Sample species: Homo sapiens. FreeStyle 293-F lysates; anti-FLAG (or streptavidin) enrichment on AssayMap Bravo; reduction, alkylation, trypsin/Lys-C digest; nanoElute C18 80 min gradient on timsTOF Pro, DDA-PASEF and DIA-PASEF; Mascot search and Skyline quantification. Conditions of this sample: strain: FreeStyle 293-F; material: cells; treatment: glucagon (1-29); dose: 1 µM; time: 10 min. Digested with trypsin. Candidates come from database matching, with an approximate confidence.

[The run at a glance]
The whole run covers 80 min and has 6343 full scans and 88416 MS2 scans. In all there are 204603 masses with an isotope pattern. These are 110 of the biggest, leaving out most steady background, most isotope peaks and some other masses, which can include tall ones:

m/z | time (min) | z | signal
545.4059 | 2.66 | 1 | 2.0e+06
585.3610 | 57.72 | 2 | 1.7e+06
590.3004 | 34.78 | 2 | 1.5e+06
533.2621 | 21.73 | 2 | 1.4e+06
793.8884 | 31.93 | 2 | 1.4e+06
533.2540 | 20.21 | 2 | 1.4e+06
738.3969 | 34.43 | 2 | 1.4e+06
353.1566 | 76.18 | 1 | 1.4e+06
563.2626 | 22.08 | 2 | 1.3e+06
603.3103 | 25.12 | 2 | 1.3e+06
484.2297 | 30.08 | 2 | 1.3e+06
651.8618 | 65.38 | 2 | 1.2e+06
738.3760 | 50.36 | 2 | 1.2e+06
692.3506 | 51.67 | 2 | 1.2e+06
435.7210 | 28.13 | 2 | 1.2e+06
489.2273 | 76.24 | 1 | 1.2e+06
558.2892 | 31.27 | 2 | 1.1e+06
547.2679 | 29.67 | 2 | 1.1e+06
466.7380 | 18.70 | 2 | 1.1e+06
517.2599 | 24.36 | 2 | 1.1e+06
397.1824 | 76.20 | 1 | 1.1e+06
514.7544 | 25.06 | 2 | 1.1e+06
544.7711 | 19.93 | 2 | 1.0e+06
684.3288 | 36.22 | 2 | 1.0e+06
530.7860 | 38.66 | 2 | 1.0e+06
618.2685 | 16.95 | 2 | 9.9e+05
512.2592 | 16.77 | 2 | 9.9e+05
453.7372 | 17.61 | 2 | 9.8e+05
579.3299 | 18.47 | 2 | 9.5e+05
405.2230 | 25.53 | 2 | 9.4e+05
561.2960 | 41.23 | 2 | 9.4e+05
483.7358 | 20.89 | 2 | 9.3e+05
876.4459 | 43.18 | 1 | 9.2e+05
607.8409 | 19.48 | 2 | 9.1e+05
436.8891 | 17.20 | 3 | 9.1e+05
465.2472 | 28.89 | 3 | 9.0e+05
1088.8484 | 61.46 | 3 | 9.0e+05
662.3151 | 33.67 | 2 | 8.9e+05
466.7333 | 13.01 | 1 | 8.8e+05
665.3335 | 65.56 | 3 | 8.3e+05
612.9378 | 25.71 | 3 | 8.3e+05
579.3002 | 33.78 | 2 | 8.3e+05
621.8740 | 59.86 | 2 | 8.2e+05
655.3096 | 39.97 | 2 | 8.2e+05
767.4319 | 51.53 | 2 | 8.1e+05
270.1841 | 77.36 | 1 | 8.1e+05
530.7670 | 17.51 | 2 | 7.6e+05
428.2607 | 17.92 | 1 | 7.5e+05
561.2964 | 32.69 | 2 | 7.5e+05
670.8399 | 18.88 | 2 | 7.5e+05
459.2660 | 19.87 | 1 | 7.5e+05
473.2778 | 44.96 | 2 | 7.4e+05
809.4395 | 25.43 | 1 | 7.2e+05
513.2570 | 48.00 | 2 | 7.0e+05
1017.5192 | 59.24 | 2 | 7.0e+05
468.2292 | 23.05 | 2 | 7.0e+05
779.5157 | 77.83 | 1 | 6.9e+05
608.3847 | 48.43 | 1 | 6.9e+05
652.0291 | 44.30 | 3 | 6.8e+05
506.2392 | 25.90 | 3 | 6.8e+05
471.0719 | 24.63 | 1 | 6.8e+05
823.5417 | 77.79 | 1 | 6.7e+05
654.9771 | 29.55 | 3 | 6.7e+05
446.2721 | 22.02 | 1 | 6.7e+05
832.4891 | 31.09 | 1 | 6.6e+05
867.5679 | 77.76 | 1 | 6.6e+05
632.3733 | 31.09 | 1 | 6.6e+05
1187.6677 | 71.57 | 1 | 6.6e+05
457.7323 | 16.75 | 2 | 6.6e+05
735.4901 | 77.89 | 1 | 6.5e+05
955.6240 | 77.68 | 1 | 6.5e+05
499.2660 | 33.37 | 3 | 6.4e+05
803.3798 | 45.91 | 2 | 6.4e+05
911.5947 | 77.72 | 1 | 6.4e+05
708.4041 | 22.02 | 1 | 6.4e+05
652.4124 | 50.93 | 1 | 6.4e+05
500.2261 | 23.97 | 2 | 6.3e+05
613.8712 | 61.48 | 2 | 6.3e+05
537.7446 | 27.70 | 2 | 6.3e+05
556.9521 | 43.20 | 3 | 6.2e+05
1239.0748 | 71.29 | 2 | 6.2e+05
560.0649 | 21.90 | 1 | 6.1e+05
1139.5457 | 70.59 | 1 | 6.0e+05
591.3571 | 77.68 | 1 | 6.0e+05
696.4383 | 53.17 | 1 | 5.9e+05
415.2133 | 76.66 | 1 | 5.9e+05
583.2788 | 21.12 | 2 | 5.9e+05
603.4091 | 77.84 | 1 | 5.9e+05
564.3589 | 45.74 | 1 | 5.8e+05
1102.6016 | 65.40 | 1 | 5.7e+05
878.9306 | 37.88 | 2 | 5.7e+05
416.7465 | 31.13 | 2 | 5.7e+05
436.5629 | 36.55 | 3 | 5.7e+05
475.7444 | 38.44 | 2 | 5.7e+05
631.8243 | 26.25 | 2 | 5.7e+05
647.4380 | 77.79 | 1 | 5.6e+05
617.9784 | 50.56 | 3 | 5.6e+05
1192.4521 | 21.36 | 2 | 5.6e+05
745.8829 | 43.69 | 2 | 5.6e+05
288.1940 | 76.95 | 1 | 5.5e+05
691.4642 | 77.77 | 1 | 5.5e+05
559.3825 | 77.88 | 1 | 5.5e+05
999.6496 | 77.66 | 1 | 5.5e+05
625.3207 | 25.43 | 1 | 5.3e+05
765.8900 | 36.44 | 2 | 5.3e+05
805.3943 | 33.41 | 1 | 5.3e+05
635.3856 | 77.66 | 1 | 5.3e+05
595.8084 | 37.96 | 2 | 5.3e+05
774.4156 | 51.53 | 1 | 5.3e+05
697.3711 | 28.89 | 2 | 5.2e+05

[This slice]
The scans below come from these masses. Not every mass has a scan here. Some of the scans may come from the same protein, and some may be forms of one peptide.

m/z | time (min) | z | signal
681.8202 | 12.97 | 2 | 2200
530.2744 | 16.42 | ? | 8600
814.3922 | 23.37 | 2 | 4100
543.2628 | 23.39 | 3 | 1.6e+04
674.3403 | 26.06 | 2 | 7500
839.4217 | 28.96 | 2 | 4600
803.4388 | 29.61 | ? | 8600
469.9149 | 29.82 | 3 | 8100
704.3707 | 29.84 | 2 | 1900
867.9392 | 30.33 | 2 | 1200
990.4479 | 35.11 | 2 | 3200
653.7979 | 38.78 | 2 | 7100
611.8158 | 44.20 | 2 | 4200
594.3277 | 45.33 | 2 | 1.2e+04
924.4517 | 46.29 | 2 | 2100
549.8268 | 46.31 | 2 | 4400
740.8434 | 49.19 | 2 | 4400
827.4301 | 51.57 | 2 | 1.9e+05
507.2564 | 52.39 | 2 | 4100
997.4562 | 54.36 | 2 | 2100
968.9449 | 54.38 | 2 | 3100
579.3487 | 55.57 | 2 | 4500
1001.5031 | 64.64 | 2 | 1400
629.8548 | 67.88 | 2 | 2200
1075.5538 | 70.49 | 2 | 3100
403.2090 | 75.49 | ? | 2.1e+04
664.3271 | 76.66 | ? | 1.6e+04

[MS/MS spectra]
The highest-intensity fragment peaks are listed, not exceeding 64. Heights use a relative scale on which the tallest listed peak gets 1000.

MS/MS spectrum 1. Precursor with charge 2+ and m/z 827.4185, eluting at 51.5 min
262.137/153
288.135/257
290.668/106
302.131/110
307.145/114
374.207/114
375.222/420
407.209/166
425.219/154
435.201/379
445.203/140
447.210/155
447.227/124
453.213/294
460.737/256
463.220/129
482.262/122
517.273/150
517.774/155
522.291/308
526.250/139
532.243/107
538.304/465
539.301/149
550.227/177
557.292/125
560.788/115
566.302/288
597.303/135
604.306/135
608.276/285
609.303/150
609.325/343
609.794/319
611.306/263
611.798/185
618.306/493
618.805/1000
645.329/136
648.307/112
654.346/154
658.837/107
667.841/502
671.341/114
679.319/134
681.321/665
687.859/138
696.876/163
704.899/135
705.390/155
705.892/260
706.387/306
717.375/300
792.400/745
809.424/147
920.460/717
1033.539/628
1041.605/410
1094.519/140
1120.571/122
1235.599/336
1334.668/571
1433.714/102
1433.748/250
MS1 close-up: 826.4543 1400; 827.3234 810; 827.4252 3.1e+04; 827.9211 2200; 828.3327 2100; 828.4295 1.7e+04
Ion assignments: 608.276 (b5), 679.319 (b6 +A), 792.400 (b7 +L), 920.460 (b8 +Q), 460.737 (b8^2), 1033.539 (b9 +I), 517.273 (b9^2), 1120.571 (b10 +S), 560.788 (b10^2), 1235.599 (b11 +D), 618.306 (b11^2), 1334.668 (b12 +V), 667.841 (b12^2), 1433.748 (b13 +V), 717.375 (b13^2), 609.303 (b11-18^2), 609.794 (b11-17^2), 658.837 (b12-18^2), 517.774 (b9^2 iso1)
Candidate peptides:
  VQHQDALQISDVVMA	high

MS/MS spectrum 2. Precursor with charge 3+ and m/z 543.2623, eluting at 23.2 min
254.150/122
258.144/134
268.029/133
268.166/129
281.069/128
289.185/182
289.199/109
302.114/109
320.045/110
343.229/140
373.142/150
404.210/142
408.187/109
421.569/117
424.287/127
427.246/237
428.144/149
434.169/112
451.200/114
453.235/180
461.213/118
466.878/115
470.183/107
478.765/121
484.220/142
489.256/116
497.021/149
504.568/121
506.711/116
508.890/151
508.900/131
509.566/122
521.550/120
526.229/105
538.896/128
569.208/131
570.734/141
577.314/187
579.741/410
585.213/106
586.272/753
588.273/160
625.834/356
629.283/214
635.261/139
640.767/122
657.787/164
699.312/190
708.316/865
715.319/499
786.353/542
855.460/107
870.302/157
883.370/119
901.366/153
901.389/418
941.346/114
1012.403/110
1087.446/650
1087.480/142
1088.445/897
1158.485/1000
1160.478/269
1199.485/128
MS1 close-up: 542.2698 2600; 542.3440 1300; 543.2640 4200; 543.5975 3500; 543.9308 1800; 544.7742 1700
Ion assignments: 289.185 (y3 +AAK), 586.272 (y5 +C[Carbamidomethyl]H), 715.319 (y6 +E), 786.353 (y7 +A), 901.389 (y8 +D), 451.200 (y8^2), 1087.446 (y10 +GE), 1158.485 (y11 +A), 579.741 (y11^2), 629.283 (y12^2 +V), 657.787 (y13^2 +G), 708.316 (y14^2 +T), 883.370 (y8-18), 1012.403 (y9-18), 506.711 (y9-18^2), 570.734 (y11-18^2), 699.312 (y14-18^2), 258.144 (int(TGV))
Candidate peptides:
  VLTGVAGEDAEC[Carbamidomethyl]HAAK	high

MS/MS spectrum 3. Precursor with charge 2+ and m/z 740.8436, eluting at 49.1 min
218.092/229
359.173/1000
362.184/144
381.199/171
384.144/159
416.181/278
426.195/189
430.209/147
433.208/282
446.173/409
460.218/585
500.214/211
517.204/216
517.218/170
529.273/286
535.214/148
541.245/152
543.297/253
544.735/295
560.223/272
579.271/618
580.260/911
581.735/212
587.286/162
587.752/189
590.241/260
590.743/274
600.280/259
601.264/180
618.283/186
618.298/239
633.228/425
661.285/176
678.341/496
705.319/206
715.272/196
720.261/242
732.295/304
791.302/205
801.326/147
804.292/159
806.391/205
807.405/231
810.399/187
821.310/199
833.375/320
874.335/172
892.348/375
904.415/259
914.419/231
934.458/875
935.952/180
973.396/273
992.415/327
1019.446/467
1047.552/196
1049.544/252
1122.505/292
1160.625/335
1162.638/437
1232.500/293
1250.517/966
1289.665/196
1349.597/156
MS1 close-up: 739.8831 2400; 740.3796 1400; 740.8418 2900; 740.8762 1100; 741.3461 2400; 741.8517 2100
Ion assignments: 1122.505 (y11), 359.173 (b3 +NMI), 460.218 (b4 +T), 618.298 (b6 +GT), 705.319 (b7 +S), 833.375 (b8 +Q), 904.415 (b9 +A), 1019.446 (b10 +D), 1250.517 (b12 +C[Carbamidomethyl]A), 1349.597 (b13 +V), 500.214 (b5-17), 600.280 (b6-18), 601.264 (b6-17), 1232.500 (b12-18), 218.092 (a2)
Candidate peptides:
  NMITGTSQADC[Carbamidomethyl]AVL	high

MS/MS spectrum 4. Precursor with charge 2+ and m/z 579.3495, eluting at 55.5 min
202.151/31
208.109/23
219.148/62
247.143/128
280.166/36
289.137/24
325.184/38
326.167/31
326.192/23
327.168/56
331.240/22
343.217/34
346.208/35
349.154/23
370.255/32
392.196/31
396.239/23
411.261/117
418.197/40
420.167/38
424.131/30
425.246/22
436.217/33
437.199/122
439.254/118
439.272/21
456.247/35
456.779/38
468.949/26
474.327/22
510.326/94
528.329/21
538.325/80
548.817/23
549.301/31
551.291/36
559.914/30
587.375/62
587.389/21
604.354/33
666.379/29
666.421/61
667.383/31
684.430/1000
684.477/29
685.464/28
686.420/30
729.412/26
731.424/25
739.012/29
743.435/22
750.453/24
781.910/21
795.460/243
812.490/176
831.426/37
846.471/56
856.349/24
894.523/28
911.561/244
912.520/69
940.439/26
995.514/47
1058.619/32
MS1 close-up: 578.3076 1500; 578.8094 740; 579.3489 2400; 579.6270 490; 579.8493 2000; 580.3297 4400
Ion assignments: 587.375 (y5), 684.430 (y6 +P), 812.490 (y7 +Q), 911.561 (y8 +V), 1058.619 (y9 +F), 247.143 (b2 +VF), 346.208 (b3 +V), 912.520 (b8), 666.421 (y6-18), 795.460 (y7-17), 667.383 (b6-17), 894.523 (b8-18), 219.148 (a2), 325.184 (int(VQP)), 439.254 (int(PLDL)), 538.325 (int(PLDLV))
Candidate peptides:
  VFVQPLDLVK	high

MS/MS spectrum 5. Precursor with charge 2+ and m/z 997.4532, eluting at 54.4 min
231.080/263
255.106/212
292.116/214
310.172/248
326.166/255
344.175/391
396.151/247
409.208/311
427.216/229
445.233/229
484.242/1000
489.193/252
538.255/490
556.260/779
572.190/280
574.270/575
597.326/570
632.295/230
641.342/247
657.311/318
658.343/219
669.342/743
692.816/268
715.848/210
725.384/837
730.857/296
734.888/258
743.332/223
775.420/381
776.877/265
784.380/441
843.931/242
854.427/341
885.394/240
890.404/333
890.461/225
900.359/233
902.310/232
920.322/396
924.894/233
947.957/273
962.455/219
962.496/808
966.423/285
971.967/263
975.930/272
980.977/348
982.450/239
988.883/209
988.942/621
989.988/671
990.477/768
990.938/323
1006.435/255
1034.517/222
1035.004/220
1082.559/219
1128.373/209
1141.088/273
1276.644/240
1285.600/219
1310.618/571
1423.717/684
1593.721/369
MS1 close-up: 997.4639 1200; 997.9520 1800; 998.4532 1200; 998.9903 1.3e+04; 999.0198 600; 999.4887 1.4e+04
Ion assignments: 775.420 (y7), 1276.644 (y11), 1593.721 (y14 +SDD), 920.322 (b9), 255.106 (b3-18), 902.310 (b9-18), 988.942 (precursor-17^2)
Candidate peptides:
  [Carbamidomethyl]-GTGQSDDSDIWDDTALIK	very low

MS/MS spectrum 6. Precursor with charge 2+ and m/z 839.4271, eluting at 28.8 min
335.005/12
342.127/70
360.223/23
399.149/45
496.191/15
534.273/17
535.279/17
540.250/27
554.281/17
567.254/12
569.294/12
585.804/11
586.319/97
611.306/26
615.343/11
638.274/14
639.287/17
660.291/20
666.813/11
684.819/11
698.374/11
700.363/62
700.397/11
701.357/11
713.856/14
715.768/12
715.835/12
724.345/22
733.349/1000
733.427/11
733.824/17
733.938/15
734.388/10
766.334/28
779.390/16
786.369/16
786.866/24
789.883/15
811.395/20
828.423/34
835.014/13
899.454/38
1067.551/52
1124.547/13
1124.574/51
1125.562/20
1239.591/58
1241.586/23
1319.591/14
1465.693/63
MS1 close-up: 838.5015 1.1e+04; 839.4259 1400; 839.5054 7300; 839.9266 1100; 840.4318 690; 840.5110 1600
Ion assignments: 360.223 (y3 +NVK), 586.319 (y5 +PE), 700.363 (y6 +N), 828.423 (y7 +Q), 899.454 (y8 +A), 1067.551 (y10 +PA), 534.273 (y10^2), 1124.574 (y11 +G), 1239.591 (y12 +D), 684.819 (y13^2 +E), 1465.693 (y14 +P), 733.349 (y14^2), 789.883 (y15^2 +I), 554.281 (b5), 611.306 (b6 +G), 779.390 (b8 +PA), 569.294 (y5-17), 811.395 (y7-17), 724.345 (y14-18^2), 342.127 (int(PED)), 399.149 (int(PEDG))
Candidate peptides:
  VIPEDGPAAQNPENVK	high

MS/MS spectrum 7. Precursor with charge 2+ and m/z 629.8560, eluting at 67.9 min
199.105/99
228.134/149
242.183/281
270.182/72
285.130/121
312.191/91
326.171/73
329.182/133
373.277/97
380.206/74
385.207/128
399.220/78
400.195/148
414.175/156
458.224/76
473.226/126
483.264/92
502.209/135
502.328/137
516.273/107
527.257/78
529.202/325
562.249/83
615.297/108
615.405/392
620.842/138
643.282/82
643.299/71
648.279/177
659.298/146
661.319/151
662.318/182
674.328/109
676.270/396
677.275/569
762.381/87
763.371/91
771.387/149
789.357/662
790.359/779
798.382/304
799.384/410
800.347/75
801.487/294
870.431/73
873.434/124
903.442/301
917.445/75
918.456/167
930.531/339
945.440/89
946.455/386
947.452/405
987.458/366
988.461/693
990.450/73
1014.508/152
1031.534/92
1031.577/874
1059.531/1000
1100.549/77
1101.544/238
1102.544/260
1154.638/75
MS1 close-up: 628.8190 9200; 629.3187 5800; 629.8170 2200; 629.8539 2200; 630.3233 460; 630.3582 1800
Ion assignments: 373.277 (y3 +ILK), 502.328 (y4 +E), 615.405 (y5 +I), 801.487 (y6 +W), 930.531 (y7 +E), 1031.577 (y8 +T), 228.134 (b2 +NL), 329.182 (b3 +T), 458.224 (b4 +E)
Candidate peptides:
  NLTEWIEILK	high

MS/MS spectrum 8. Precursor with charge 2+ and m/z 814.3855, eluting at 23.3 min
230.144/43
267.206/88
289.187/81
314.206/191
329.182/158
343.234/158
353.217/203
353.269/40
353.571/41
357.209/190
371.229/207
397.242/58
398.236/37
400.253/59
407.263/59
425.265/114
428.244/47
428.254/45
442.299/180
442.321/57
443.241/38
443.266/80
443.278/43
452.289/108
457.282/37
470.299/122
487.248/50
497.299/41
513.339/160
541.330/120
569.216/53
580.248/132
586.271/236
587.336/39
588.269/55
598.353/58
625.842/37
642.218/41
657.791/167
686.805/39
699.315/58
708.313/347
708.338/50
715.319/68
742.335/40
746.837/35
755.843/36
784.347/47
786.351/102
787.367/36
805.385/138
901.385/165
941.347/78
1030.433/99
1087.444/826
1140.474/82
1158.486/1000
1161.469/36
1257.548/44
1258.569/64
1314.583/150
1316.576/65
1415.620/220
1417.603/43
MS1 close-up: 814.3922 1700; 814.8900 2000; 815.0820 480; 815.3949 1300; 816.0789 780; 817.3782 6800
The same neutral mass as scan 2, in a different charge state and at about the same time. The peaks in common include scan 2's y5, y6, y7, y8, y10, y11, y13^2 and y14^2.
Ion assignments: 289.187 (y3 +AAK), 586.271 (y5 +C[Carbamidomethyl]H), 715.319 (y6 +E), 786.351 (y7 +A), 901.385 (y8 +D), 1030.433 (y9 +E), 1087.444 (y10 +G), 1158.486 (y11 +A), 1257.548 (y12 +V), 1314.583 (y13 +G), 657.791 (y13^2), 1415.620 (y14 +T), 708.313 (y14^2), 314.206 (b3 +VLT), 371.229 (b4 +G), 470.299 (b5 +V), 541.330 (b6 +A), 598.353 (b7 +G), 1140.474 (y11-18), 699.315 (y14-18^2), 755.843 (y15-18^2), 353.217 (b4-18), 452.289 (b5-18), 343.234 (a4), 442.299 (a5), 513.339 (a6), 805.385 (precursor-18^2), 329.182 (int(TGVA))
Candidate peptides:
  VLTGVAGEDAEC[Carbamidomethyl]HAAK	high

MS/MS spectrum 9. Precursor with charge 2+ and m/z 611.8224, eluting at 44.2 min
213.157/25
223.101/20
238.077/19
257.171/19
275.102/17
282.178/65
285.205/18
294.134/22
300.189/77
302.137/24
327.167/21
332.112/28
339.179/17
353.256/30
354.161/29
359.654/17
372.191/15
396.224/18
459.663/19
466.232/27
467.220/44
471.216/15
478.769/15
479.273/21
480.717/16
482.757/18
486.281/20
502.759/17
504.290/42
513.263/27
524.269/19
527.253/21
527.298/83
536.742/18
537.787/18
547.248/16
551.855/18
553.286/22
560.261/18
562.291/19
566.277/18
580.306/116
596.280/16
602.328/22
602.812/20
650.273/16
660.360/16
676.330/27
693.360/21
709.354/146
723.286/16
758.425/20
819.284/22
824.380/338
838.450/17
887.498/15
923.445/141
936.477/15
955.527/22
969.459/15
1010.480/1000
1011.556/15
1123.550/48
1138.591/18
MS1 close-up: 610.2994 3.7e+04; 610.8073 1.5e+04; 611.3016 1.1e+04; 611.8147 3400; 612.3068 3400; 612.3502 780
Ion assignments: 467.220 (y3 +EYR), 580.306 (y4 +L), 709.354 (y5 +E), 824.380 (y6 +D), 923.445 (y7 +V), 1010.480 (y8 +S), 1123.550 (y9 +I), 562.291 (y9^2), 213.157 (b2 +VI), 300.189 (b3 +S), 553.286 (y9-18^2), 282.178 (b3-18), 602.812 (precursor-18^2)
Candidate peptides:
  VISVDELEYR	high

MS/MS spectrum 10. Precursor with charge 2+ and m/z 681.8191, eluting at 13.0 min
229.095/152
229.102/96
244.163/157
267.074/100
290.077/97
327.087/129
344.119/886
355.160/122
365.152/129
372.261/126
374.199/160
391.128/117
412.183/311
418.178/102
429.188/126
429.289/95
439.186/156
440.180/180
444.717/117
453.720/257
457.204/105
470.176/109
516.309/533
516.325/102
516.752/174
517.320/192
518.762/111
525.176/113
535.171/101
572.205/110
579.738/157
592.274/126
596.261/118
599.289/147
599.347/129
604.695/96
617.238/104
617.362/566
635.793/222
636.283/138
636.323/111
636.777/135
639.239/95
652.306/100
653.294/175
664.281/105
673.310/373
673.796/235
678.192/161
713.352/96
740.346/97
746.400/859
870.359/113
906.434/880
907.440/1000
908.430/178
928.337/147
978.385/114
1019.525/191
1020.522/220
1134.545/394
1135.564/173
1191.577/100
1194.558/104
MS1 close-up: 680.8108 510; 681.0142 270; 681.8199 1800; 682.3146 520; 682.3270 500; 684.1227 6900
Ion assignments: 244.163 (y2 +PK), 372.261 (y3 +K), 429.289 (y4 +G), 516.309 (y5 +S), 617.362 (y6 +T), 746.400 (y7 +E), 906.434 (y8 +C[Carbamidomethyl]), 453.720 (y8^2), 1019.525 (y9 +I), 1134.545 (y10 +D), 1191.577 (y11 +G), 229.095 (b2 +[Carbamidomethyl]-NG), 344.119 (b3 +D), 457.204 (b4 +I), 617.238 (b5 +C[Carbamidomethyl]), 599.347 (y6-18), 444.717 (y8-18^2), 327.087 (b3-17), 439.186 (b4-18), 440.180 (b4-17), 673.310 (precursor-17^2), 391.128 (int(C[Carbamidomethyl]ET)), 907.440 (y8 iso1), 1020.522 (y9 iso1)
Candidate peptides:
  [Carbamidomethyl]-NGDIC[Carbamidomethyl]ETSGKPK	fairly high

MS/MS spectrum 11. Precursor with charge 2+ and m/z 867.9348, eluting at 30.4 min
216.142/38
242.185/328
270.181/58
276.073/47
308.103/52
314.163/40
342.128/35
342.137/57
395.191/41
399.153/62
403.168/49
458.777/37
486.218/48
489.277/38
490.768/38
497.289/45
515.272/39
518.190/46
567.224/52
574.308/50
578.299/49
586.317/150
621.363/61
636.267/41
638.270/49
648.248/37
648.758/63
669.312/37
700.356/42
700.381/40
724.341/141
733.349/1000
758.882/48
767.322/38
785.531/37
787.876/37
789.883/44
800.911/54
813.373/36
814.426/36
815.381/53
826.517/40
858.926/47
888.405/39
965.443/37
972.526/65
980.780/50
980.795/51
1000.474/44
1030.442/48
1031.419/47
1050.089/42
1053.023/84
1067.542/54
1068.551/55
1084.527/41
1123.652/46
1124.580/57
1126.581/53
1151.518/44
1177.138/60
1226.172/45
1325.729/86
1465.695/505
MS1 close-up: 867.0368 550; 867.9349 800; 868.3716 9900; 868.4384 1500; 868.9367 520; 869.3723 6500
Ion assignments: 586.317 (y5), 700.356 (y6 +N), 1067.542 (y10), 1124.580 (y11 +G), 1465.695 (y14 +PED), 733.349 (y14^2), 789.883 (y15^2 +I), 270.181 (b2 +[Carbamidomethyl]-VI), 724.341 (y14-18^2), 242.185 (a2), 858.926 (precursor-18^2), 342.128 (int(PED)), 399.153 (int(PEDG)), 1068.551 (y10 iso1)
Candidate peptides:
  [Carbamidomethyl]-VIPEDGPAAQNPENVK	low

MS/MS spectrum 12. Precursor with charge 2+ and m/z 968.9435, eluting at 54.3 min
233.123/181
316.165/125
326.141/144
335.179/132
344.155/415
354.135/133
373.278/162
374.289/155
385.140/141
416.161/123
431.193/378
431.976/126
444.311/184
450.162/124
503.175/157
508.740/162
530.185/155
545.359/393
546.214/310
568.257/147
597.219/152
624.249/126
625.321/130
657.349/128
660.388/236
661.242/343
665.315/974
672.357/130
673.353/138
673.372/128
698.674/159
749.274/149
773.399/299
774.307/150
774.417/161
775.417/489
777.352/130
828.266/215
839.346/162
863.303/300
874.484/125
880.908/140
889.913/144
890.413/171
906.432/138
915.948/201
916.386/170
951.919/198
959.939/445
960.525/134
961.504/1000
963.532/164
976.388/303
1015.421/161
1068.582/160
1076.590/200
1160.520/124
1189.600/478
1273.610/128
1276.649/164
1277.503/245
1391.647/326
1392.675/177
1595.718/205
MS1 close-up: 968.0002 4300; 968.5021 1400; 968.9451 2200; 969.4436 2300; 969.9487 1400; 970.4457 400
Ion assignments: 373.278 (y3 +LIK), 444.311 (y4 +A), 545.359 (y5 +T), 660.388 (y6 +D), 775.417 (y7 +D), 961.504 (y8 +W), 1189.600 (y10 +DI), 1276.649 (y11 +S), 1391.647 (y12 +D), 889.913 (y16^2), 344.155 (b4), 431.193 (b5 +S), 546.214 (b6 +D), 661.242 (b7 +D), 863.303 (b9 +SD), 976.388 (b10 +I), 1277.503 (b12 +WD), 880.908 (y16-18^2), 326.141 (b4-18), 959.939 (precursor-18^2), 890.413 (y16^2 iso1)
Candidate peptides:
  GTGQSDDSDIWDDTALIK	high

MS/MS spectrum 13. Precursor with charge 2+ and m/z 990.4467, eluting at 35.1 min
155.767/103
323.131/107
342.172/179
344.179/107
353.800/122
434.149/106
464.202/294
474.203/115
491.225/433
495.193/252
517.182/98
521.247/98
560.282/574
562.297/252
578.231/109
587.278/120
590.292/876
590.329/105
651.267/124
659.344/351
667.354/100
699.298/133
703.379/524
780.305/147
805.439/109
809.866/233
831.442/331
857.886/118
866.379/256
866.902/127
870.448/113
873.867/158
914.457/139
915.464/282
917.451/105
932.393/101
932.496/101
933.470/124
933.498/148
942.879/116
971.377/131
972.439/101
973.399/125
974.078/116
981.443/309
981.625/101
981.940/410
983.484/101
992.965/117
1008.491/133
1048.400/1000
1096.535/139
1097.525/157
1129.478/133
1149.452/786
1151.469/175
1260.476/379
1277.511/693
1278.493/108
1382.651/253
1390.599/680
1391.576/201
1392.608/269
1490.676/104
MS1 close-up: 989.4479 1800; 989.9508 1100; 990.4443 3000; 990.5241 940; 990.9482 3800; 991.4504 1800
Ion assignments: 464.202 (y4), 1048.400 (y10), 1149.452 (y11 +T), 1277.511 (y12 +Q), 1390.599 (y13 +I), 866.379 (y16^2 +NQV), 491.225 (b4), 590.292 (b5 +V), 703.379 (b6 +I), 831.442 (b7 +Q), 932.496 (b8 +T), 1260.476 (y12-17), 857.886 (y16-17^2), 474.203 (b4-17), 914.457 (b8-18), 915.464 (b8-17), 562.297 (a5), 981.443 (precursor-18^2), 981.940 (precursor-17^2)
Candidate peptides:
  TFNQVIQTGPDEEGSDDK	fairly high

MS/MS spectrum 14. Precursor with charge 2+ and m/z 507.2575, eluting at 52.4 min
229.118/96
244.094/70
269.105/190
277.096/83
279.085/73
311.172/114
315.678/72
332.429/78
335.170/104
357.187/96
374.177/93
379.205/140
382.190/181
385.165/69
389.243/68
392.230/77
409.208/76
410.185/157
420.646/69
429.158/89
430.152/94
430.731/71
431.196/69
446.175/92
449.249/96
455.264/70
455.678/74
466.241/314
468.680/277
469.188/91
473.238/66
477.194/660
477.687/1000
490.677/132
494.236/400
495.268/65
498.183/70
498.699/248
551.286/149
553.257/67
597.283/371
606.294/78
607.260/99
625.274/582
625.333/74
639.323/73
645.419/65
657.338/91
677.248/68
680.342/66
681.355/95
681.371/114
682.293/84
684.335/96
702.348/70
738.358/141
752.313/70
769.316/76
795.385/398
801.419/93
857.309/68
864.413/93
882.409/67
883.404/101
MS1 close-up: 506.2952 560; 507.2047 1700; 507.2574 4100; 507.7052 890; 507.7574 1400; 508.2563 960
Ion assignments: 389.243 (y4), 657.338 (y6 +HM), 244.094 (b3 +DGA), 494.236 (b5 +LH), 625.274 (b6 +M), 738.358 (b7 +I), 795.385 (b8 +G), 882.409 (b9 +S), 639.323 (y6-18), 607.260 (b6-18), 864.413 (b9-18), 466.241 (a5), 597.283 (a6), 382.190 (int(LHM))
Candidate peptides:
  DGALHMIGSL	high

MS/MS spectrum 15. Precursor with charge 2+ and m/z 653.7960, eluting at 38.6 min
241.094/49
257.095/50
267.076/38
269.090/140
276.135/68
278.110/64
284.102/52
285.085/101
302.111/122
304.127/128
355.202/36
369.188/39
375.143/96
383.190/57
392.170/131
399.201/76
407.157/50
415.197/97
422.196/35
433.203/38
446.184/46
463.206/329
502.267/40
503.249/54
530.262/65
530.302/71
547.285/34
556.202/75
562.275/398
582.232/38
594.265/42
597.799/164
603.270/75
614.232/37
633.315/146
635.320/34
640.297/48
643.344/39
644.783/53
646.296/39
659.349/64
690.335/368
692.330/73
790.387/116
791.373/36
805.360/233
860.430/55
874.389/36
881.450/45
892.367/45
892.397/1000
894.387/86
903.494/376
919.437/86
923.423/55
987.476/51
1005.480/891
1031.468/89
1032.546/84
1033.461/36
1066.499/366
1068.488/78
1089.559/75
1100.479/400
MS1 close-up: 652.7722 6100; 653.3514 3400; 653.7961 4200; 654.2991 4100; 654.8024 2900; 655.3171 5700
Ion assignments: 892.397 (y7), 1005.480 (y8 +L), 503.249 (y8^2), 302.111 (b2 +WD), 415.197 (b3 +L), 874.389 (y7-18), 987.476 (y8-18), 284.102 (b2-18)
Candidate peptides:
  WDLVC[Carbamidomethyl]DNAWK	low
Probably co-isolated: IKFEMEQNLR (2+, m/z 654.34): 530.302 (y4), 659.349 (y5), 790.387 (y6), 1066.499 (y8)

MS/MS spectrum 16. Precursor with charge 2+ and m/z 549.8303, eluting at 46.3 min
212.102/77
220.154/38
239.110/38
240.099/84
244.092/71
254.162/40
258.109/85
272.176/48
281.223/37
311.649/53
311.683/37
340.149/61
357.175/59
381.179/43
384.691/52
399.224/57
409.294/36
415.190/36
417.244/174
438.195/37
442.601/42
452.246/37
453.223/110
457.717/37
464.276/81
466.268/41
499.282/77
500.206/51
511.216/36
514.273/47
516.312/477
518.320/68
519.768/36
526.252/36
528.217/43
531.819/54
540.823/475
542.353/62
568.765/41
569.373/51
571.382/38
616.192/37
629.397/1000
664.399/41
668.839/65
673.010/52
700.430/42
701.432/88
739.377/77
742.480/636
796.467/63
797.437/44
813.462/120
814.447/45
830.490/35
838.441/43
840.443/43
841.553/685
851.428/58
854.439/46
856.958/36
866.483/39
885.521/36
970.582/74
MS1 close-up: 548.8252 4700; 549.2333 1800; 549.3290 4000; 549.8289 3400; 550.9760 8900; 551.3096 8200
Ion assignments: 417.244 (y3 +LER), 516.312 (y4 +V), 629.397 (y5 +I), 742.480 (y6 +I), 841.553 (y7 +V), 970.582 (y8 +E), 258.109 (b2 +QE), 357.175 (b3 +V), 499.282 (y4-17), 240.099 (b2-18), 340.149 (b3-17), 452.246 (b4-18), 664.399 (b6-18), 540.823 (precursor-18^2)
Candidate peptides:
  QEVIIVLER	high

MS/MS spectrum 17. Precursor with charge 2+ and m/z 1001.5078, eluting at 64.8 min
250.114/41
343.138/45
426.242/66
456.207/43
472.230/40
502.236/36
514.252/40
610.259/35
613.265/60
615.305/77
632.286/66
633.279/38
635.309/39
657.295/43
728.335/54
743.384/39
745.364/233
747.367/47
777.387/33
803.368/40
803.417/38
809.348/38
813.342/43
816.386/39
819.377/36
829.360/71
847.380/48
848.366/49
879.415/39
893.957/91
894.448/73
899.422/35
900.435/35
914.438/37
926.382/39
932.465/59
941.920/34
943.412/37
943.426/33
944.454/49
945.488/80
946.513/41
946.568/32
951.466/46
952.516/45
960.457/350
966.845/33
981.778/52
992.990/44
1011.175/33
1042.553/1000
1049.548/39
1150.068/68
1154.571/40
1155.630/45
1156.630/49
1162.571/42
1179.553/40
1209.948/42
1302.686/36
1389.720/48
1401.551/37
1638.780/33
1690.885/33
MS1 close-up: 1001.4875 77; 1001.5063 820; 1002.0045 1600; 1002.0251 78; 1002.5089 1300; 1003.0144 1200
Ion assignments: 426.242 (y4), 945.488 (y9), 1042.553 (y10 +P), 1155.630 (y11 +L), 1302.686 (y12 +F), 1389.720 (y13 +S), 893.957 (y16^2 +PWN), 613.265 (b5), 847.380 (b7 +SF), 960.457 (b8 +L), 1154.571 (b10 +PP), 743.384 (y14-18^2), 829.360 (b7-18), 943.426 (b8-17), 819.377 (a7), 932.465 (a8), 992.990 (precursor-17^2), 745.364 (int(PWNSFL)), 1156.630 (y11 iso1)
Candidate peptides:
  [Carbamidomethyl]-SAPWNSFLPPPPPMPGPR	very low

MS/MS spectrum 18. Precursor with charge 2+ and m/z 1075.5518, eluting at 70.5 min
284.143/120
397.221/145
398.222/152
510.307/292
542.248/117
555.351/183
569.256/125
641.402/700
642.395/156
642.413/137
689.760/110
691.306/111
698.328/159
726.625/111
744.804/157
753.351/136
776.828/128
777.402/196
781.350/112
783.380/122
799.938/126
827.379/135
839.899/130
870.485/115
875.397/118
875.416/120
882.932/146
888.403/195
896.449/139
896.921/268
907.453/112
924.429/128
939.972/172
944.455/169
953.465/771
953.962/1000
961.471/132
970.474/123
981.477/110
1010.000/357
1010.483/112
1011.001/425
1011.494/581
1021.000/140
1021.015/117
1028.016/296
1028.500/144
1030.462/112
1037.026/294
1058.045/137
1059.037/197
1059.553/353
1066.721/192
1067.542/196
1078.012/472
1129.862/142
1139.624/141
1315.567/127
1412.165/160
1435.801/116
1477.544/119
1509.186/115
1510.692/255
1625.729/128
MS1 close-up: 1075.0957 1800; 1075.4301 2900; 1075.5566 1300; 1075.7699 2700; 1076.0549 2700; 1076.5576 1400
Ion assignments: 641.402 (y5), 1139.624 (y10), 569.256 (b5), 783.380 (b7 +IT), 896.449 (b8 +L), 1011.494 (b9 +D), 698.328 (b13^2), 896.921 (b16^2 +NPW), 953.465 (b17^2 +L), 1010.000 (b18^2 +I), 888.403 (b16-17^2), 944.455 (b17-18^2), 397.221 (int(PWL)), 510.307 (int(PWLI)), 953.962 (b17^2 iso1)
Candidate peptides:
  TC[Carbamidomethyl]AVHITLDPDTANPWLIL	high

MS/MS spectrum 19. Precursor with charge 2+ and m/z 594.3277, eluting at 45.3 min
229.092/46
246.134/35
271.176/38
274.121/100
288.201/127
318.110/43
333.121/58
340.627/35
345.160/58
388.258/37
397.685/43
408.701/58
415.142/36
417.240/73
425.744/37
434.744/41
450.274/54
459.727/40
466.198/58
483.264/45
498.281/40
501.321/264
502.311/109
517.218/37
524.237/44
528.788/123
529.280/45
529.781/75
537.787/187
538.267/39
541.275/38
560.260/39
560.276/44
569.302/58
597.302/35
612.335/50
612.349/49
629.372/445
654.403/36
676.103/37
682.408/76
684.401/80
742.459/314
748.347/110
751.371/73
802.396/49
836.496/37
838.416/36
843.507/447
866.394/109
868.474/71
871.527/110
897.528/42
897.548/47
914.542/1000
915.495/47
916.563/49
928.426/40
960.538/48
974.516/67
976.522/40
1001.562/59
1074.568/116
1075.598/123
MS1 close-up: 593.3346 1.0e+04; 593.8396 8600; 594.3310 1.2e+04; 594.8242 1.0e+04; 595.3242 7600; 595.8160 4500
Ion assignments: 288.201 (y2 +LR), 501.321 (y4 +NV), 629.372 (y5 +Q), 742.459 (y6 +L), 843.507 (y7 +T), 914.542 (y8 +A), 1074.568 (y9 +C[Carbamidomethyl]), 537.787 (y9^2), 274.121 (b2 +LC[Carbamidomethyl]), 345.160 (b3 +A), 271.176 (y2-17), 612.349 (y5-17), 897.528 (y8-17), 528.788 (y9-18^2), 529.280 (y9-17^2), 541.275 (b5-18), 333.121 (int(C[Carbamidomethyl]AT))
Candidate peptides:
  LC[Carbamidomethyl]ATLQNVLR	high

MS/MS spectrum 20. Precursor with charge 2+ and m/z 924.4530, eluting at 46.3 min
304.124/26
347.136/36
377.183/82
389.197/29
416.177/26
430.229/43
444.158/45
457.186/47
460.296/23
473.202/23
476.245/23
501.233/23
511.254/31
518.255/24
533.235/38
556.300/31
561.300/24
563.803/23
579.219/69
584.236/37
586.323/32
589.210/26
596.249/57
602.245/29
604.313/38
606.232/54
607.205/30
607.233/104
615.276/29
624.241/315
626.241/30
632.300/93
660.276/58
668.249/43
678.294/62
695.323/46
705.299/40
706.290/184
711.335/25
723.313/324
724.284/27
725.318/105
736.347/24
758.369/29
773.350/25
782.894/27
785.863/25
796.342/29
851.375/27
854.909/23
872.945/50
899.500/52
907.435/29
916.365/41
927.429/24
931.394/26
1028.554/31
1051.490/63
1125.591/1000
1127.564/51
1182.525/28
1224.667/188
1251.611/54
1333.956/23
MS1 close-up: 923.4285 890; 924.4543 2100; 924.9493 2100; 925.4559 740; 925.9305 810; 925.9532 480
Ion assignments: 899.500 (y8), 1028.554 (y9 +E), 1125.591 (y10 +P), 1224.667 (y11 +V), 347.136 (b3 +SC[Carbamidomethyl]V), 624.241 (b5 +NY), 723.313 (b6 +V), 604.313 (y11-17^2), 444.158 (b4-17), 606.232 (b5-18), 705.299 (b6-18), 706.290 (b6-17), 931.394 (b8-18), 596.249 (a5), 695.323 (a6), 377.183 (int(VNY))
Candidate peptides:
  SC[Carbamidomethyl]VNYVPEPENSALLR	fairly high

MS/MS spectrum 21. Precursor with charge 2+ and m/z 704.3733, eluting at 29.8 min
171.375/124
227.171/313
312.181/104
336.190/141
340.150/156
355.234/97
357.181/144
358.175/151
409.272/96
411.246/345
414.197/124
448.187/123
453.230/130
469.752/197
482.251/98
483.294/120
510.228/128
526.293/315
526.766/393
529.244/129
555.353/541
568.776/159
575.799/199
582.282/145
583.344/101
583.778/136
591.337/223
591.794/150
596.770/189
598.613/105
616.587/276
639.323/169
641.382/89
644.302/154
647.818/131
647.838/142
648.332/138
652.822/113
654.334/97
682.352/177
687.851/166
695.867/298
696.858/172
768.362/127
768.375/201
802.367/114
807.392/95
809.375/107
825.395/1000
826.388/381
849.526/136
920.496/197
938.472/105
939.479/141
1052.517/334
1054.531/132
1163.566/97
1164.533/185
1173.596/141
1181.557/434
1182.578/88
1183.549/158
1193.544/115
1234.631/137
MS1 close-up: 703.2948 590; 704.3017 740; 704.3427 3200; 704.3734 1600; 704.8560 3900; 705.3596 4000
Ion assignments: 312.181 (y2 +HR), 411.246 (y3 +V), 654.334 (y5 +EN), 768.375 (y6 +N), 825.395 (y7 +G), 938.472 (y8 +L), 469.752 (y8^2), 1052.517 (y9 +N), 526.766 (y9^2), 1181.557 (y10 +E), 647.838 (y11^2 +L), 583.344 (b5), 807.392 (y7-18), 1163.566 (y10-18), 1164.533 (y10-17), 582.282 (y10-18^2), 639.323 (y11-17^2), 453.230 (b4-17), 555.353 (a5), 695.867 (precursor-17^2), 414.197 (int(ENLG))
Candidate peptides:
  LLENLGNENVHR	high

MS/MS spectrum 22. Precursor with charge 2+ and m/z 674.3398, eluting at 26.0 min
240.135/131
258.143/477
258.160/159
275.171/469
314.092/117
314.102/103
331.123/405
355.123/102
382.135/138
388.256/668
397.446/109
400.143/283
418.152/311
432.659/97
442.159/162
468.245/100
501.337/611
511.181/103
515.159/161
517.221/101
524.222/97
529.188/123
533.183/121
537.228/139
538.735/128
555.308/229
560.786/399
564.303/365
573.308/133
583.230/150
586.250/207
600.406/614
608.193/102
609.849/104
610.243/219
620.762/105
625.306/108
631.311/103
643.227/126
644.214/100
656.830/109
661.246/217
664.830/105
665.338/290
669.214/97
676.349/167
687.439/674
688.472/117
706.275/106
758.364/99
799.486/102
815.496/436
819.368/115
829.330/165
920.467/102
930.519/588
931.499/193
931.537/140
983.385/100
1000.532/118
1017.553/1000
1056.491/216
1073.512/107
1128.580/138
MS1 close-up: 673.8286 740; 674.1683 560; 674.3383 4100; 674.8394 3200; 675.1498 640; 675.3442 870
Ion assignments: 275.171 (y2 +QK), 388.256 (y3 +I), 501.337 (y4 +L), 600.406 (y5 +V), 687.439 (y6 +S), 815.496 (y7 +Q), 930.519 (y8 +D), 1017.553 (y9 +S), 573.308 (y10^2 +Q), 331.123 (b3 +SDQ), 418.152 (b4 +S), 533.183 (b5 +D), 661.246 (b6 +Q), 1073.512 (b10), 258.143 (y2-17), 1000.532 (y9-17), 1128.580 (y10-17), 564.303 (y10-18^2), 314.102 (b3-17), 400.143 (b4-18), 643.227 (b6-18), 644.214 (b6-17), 829.330 (b8-18), 1056.491 (b10-17), 665.338 (precursor-18^2)
Candidate peptides:
  SDQSDQSVLIQK	high

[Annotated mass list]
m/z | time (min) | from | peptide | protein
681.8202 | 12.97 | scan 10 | [Carbamidomethyl]-NGDIC[Carbamidomethyl]ETSGKPK | SMN1
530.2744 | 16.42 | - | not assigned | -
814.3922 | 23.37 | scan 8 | VLTGVAGEDAEC[Carbamidomethyl]HAAK | IPO7
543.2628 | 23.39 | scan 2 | VLTGVAGEDAEC[Carbamidomethyl]HAAK | IPO7
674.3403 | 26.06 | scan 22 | SDQSDQSVLIQK | IPO7
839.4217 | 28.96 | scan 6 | VIPEDGPAAQNPENVK | OGDH
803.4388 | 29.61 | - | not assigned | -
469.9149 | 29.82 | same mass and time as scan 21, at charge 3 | LLENLGNENVHR | KPNB1
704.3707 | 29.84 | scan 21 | LLENLGNENVHR | KPNB1
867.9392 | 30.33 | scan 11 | [Carbamidomethyl]-VIPEDGPAAQNPENVK (only a guess) | OGDH, if the peptide is right
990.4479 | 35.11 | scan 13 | TFNQVIQTGPDEEGSDDK | IPO7
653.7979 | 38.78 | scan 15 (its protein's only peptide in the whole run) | WDLVC[Carbamidomethyl]DNAWK (uncertain) | SLC22A23, if the peptide is right (rests on one peptide)
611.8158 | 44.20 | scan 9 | VISVDELEYR | EIF4ENIF1
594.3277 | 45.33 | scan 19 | LC[Carbamidomethyl]ATLQNVLR | KPNB1
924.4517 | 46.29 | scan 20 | SC[Carbamidomethyl]VNYVPEPENSALLR | PSMD2
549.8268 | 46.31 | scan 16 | QEVIIVLER | TRIM21
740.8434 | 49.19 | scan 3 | NMITGTSQADC[Carbamidomethyl]AVL | EEF1A1 (or a close relative)
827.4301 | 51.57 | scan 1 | VQHQDALQISDVVMA | KPNB1
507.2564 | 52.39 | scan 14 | DGALHMIGSL | IPO7
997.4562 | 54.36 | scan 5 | [Carbamidomethyl]-GTGQSDDSDIWDDTALIK (only a guess) | SMN1, if the peptide is right
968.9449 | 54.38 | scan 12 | GTGQSDDSDIWDDTALIK | SMN1
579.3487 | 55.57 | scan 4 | VFVQPLDLVK | SLC25A11
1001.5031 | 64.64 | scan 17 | [Carbamidomethyl]-SAPWNSFLPPPPPMPGPR (only a guess) | SMN1, if the peptide is right
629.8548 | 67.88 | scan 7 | NLTEWIEILK | IPO7
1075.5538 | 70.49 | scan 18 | TC[Carbamidomethyl]AVHITLDPDTANPWLIL | TRIM21
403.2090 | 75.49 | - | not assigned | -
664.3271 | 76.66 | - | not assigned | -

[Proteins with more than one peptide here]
- Scans 1, 19 and 21: 3 peptides of Importin subunit beta-1 (KPNB1, Q14974). These scans cover residues 584-593, 595-609 and 696-707 of its 876 residues.
- Scans 2, 7, 8, 13, 14 and 22: 5 peptides of Importin-7 (IPO7, O95373). These scans cover residues 190-201, 224-233, 430-439, 587-604 and 725-740 of its 1038 residues.
- Scans 10 and 12: 2 peptides of Survival motor neuron protein (SMN1, Q16637). These scans cover residues 24-41 and 56-67 of its 294 residues. Scans 5 and 17 may belong here too.
- Scans 16 and 18: 2 peptides of E3 ubiquitin-protein ligase TRIM21 (TRIM21, P19474). These scans cover residues 245-253 and 284-302 of its 475 residues.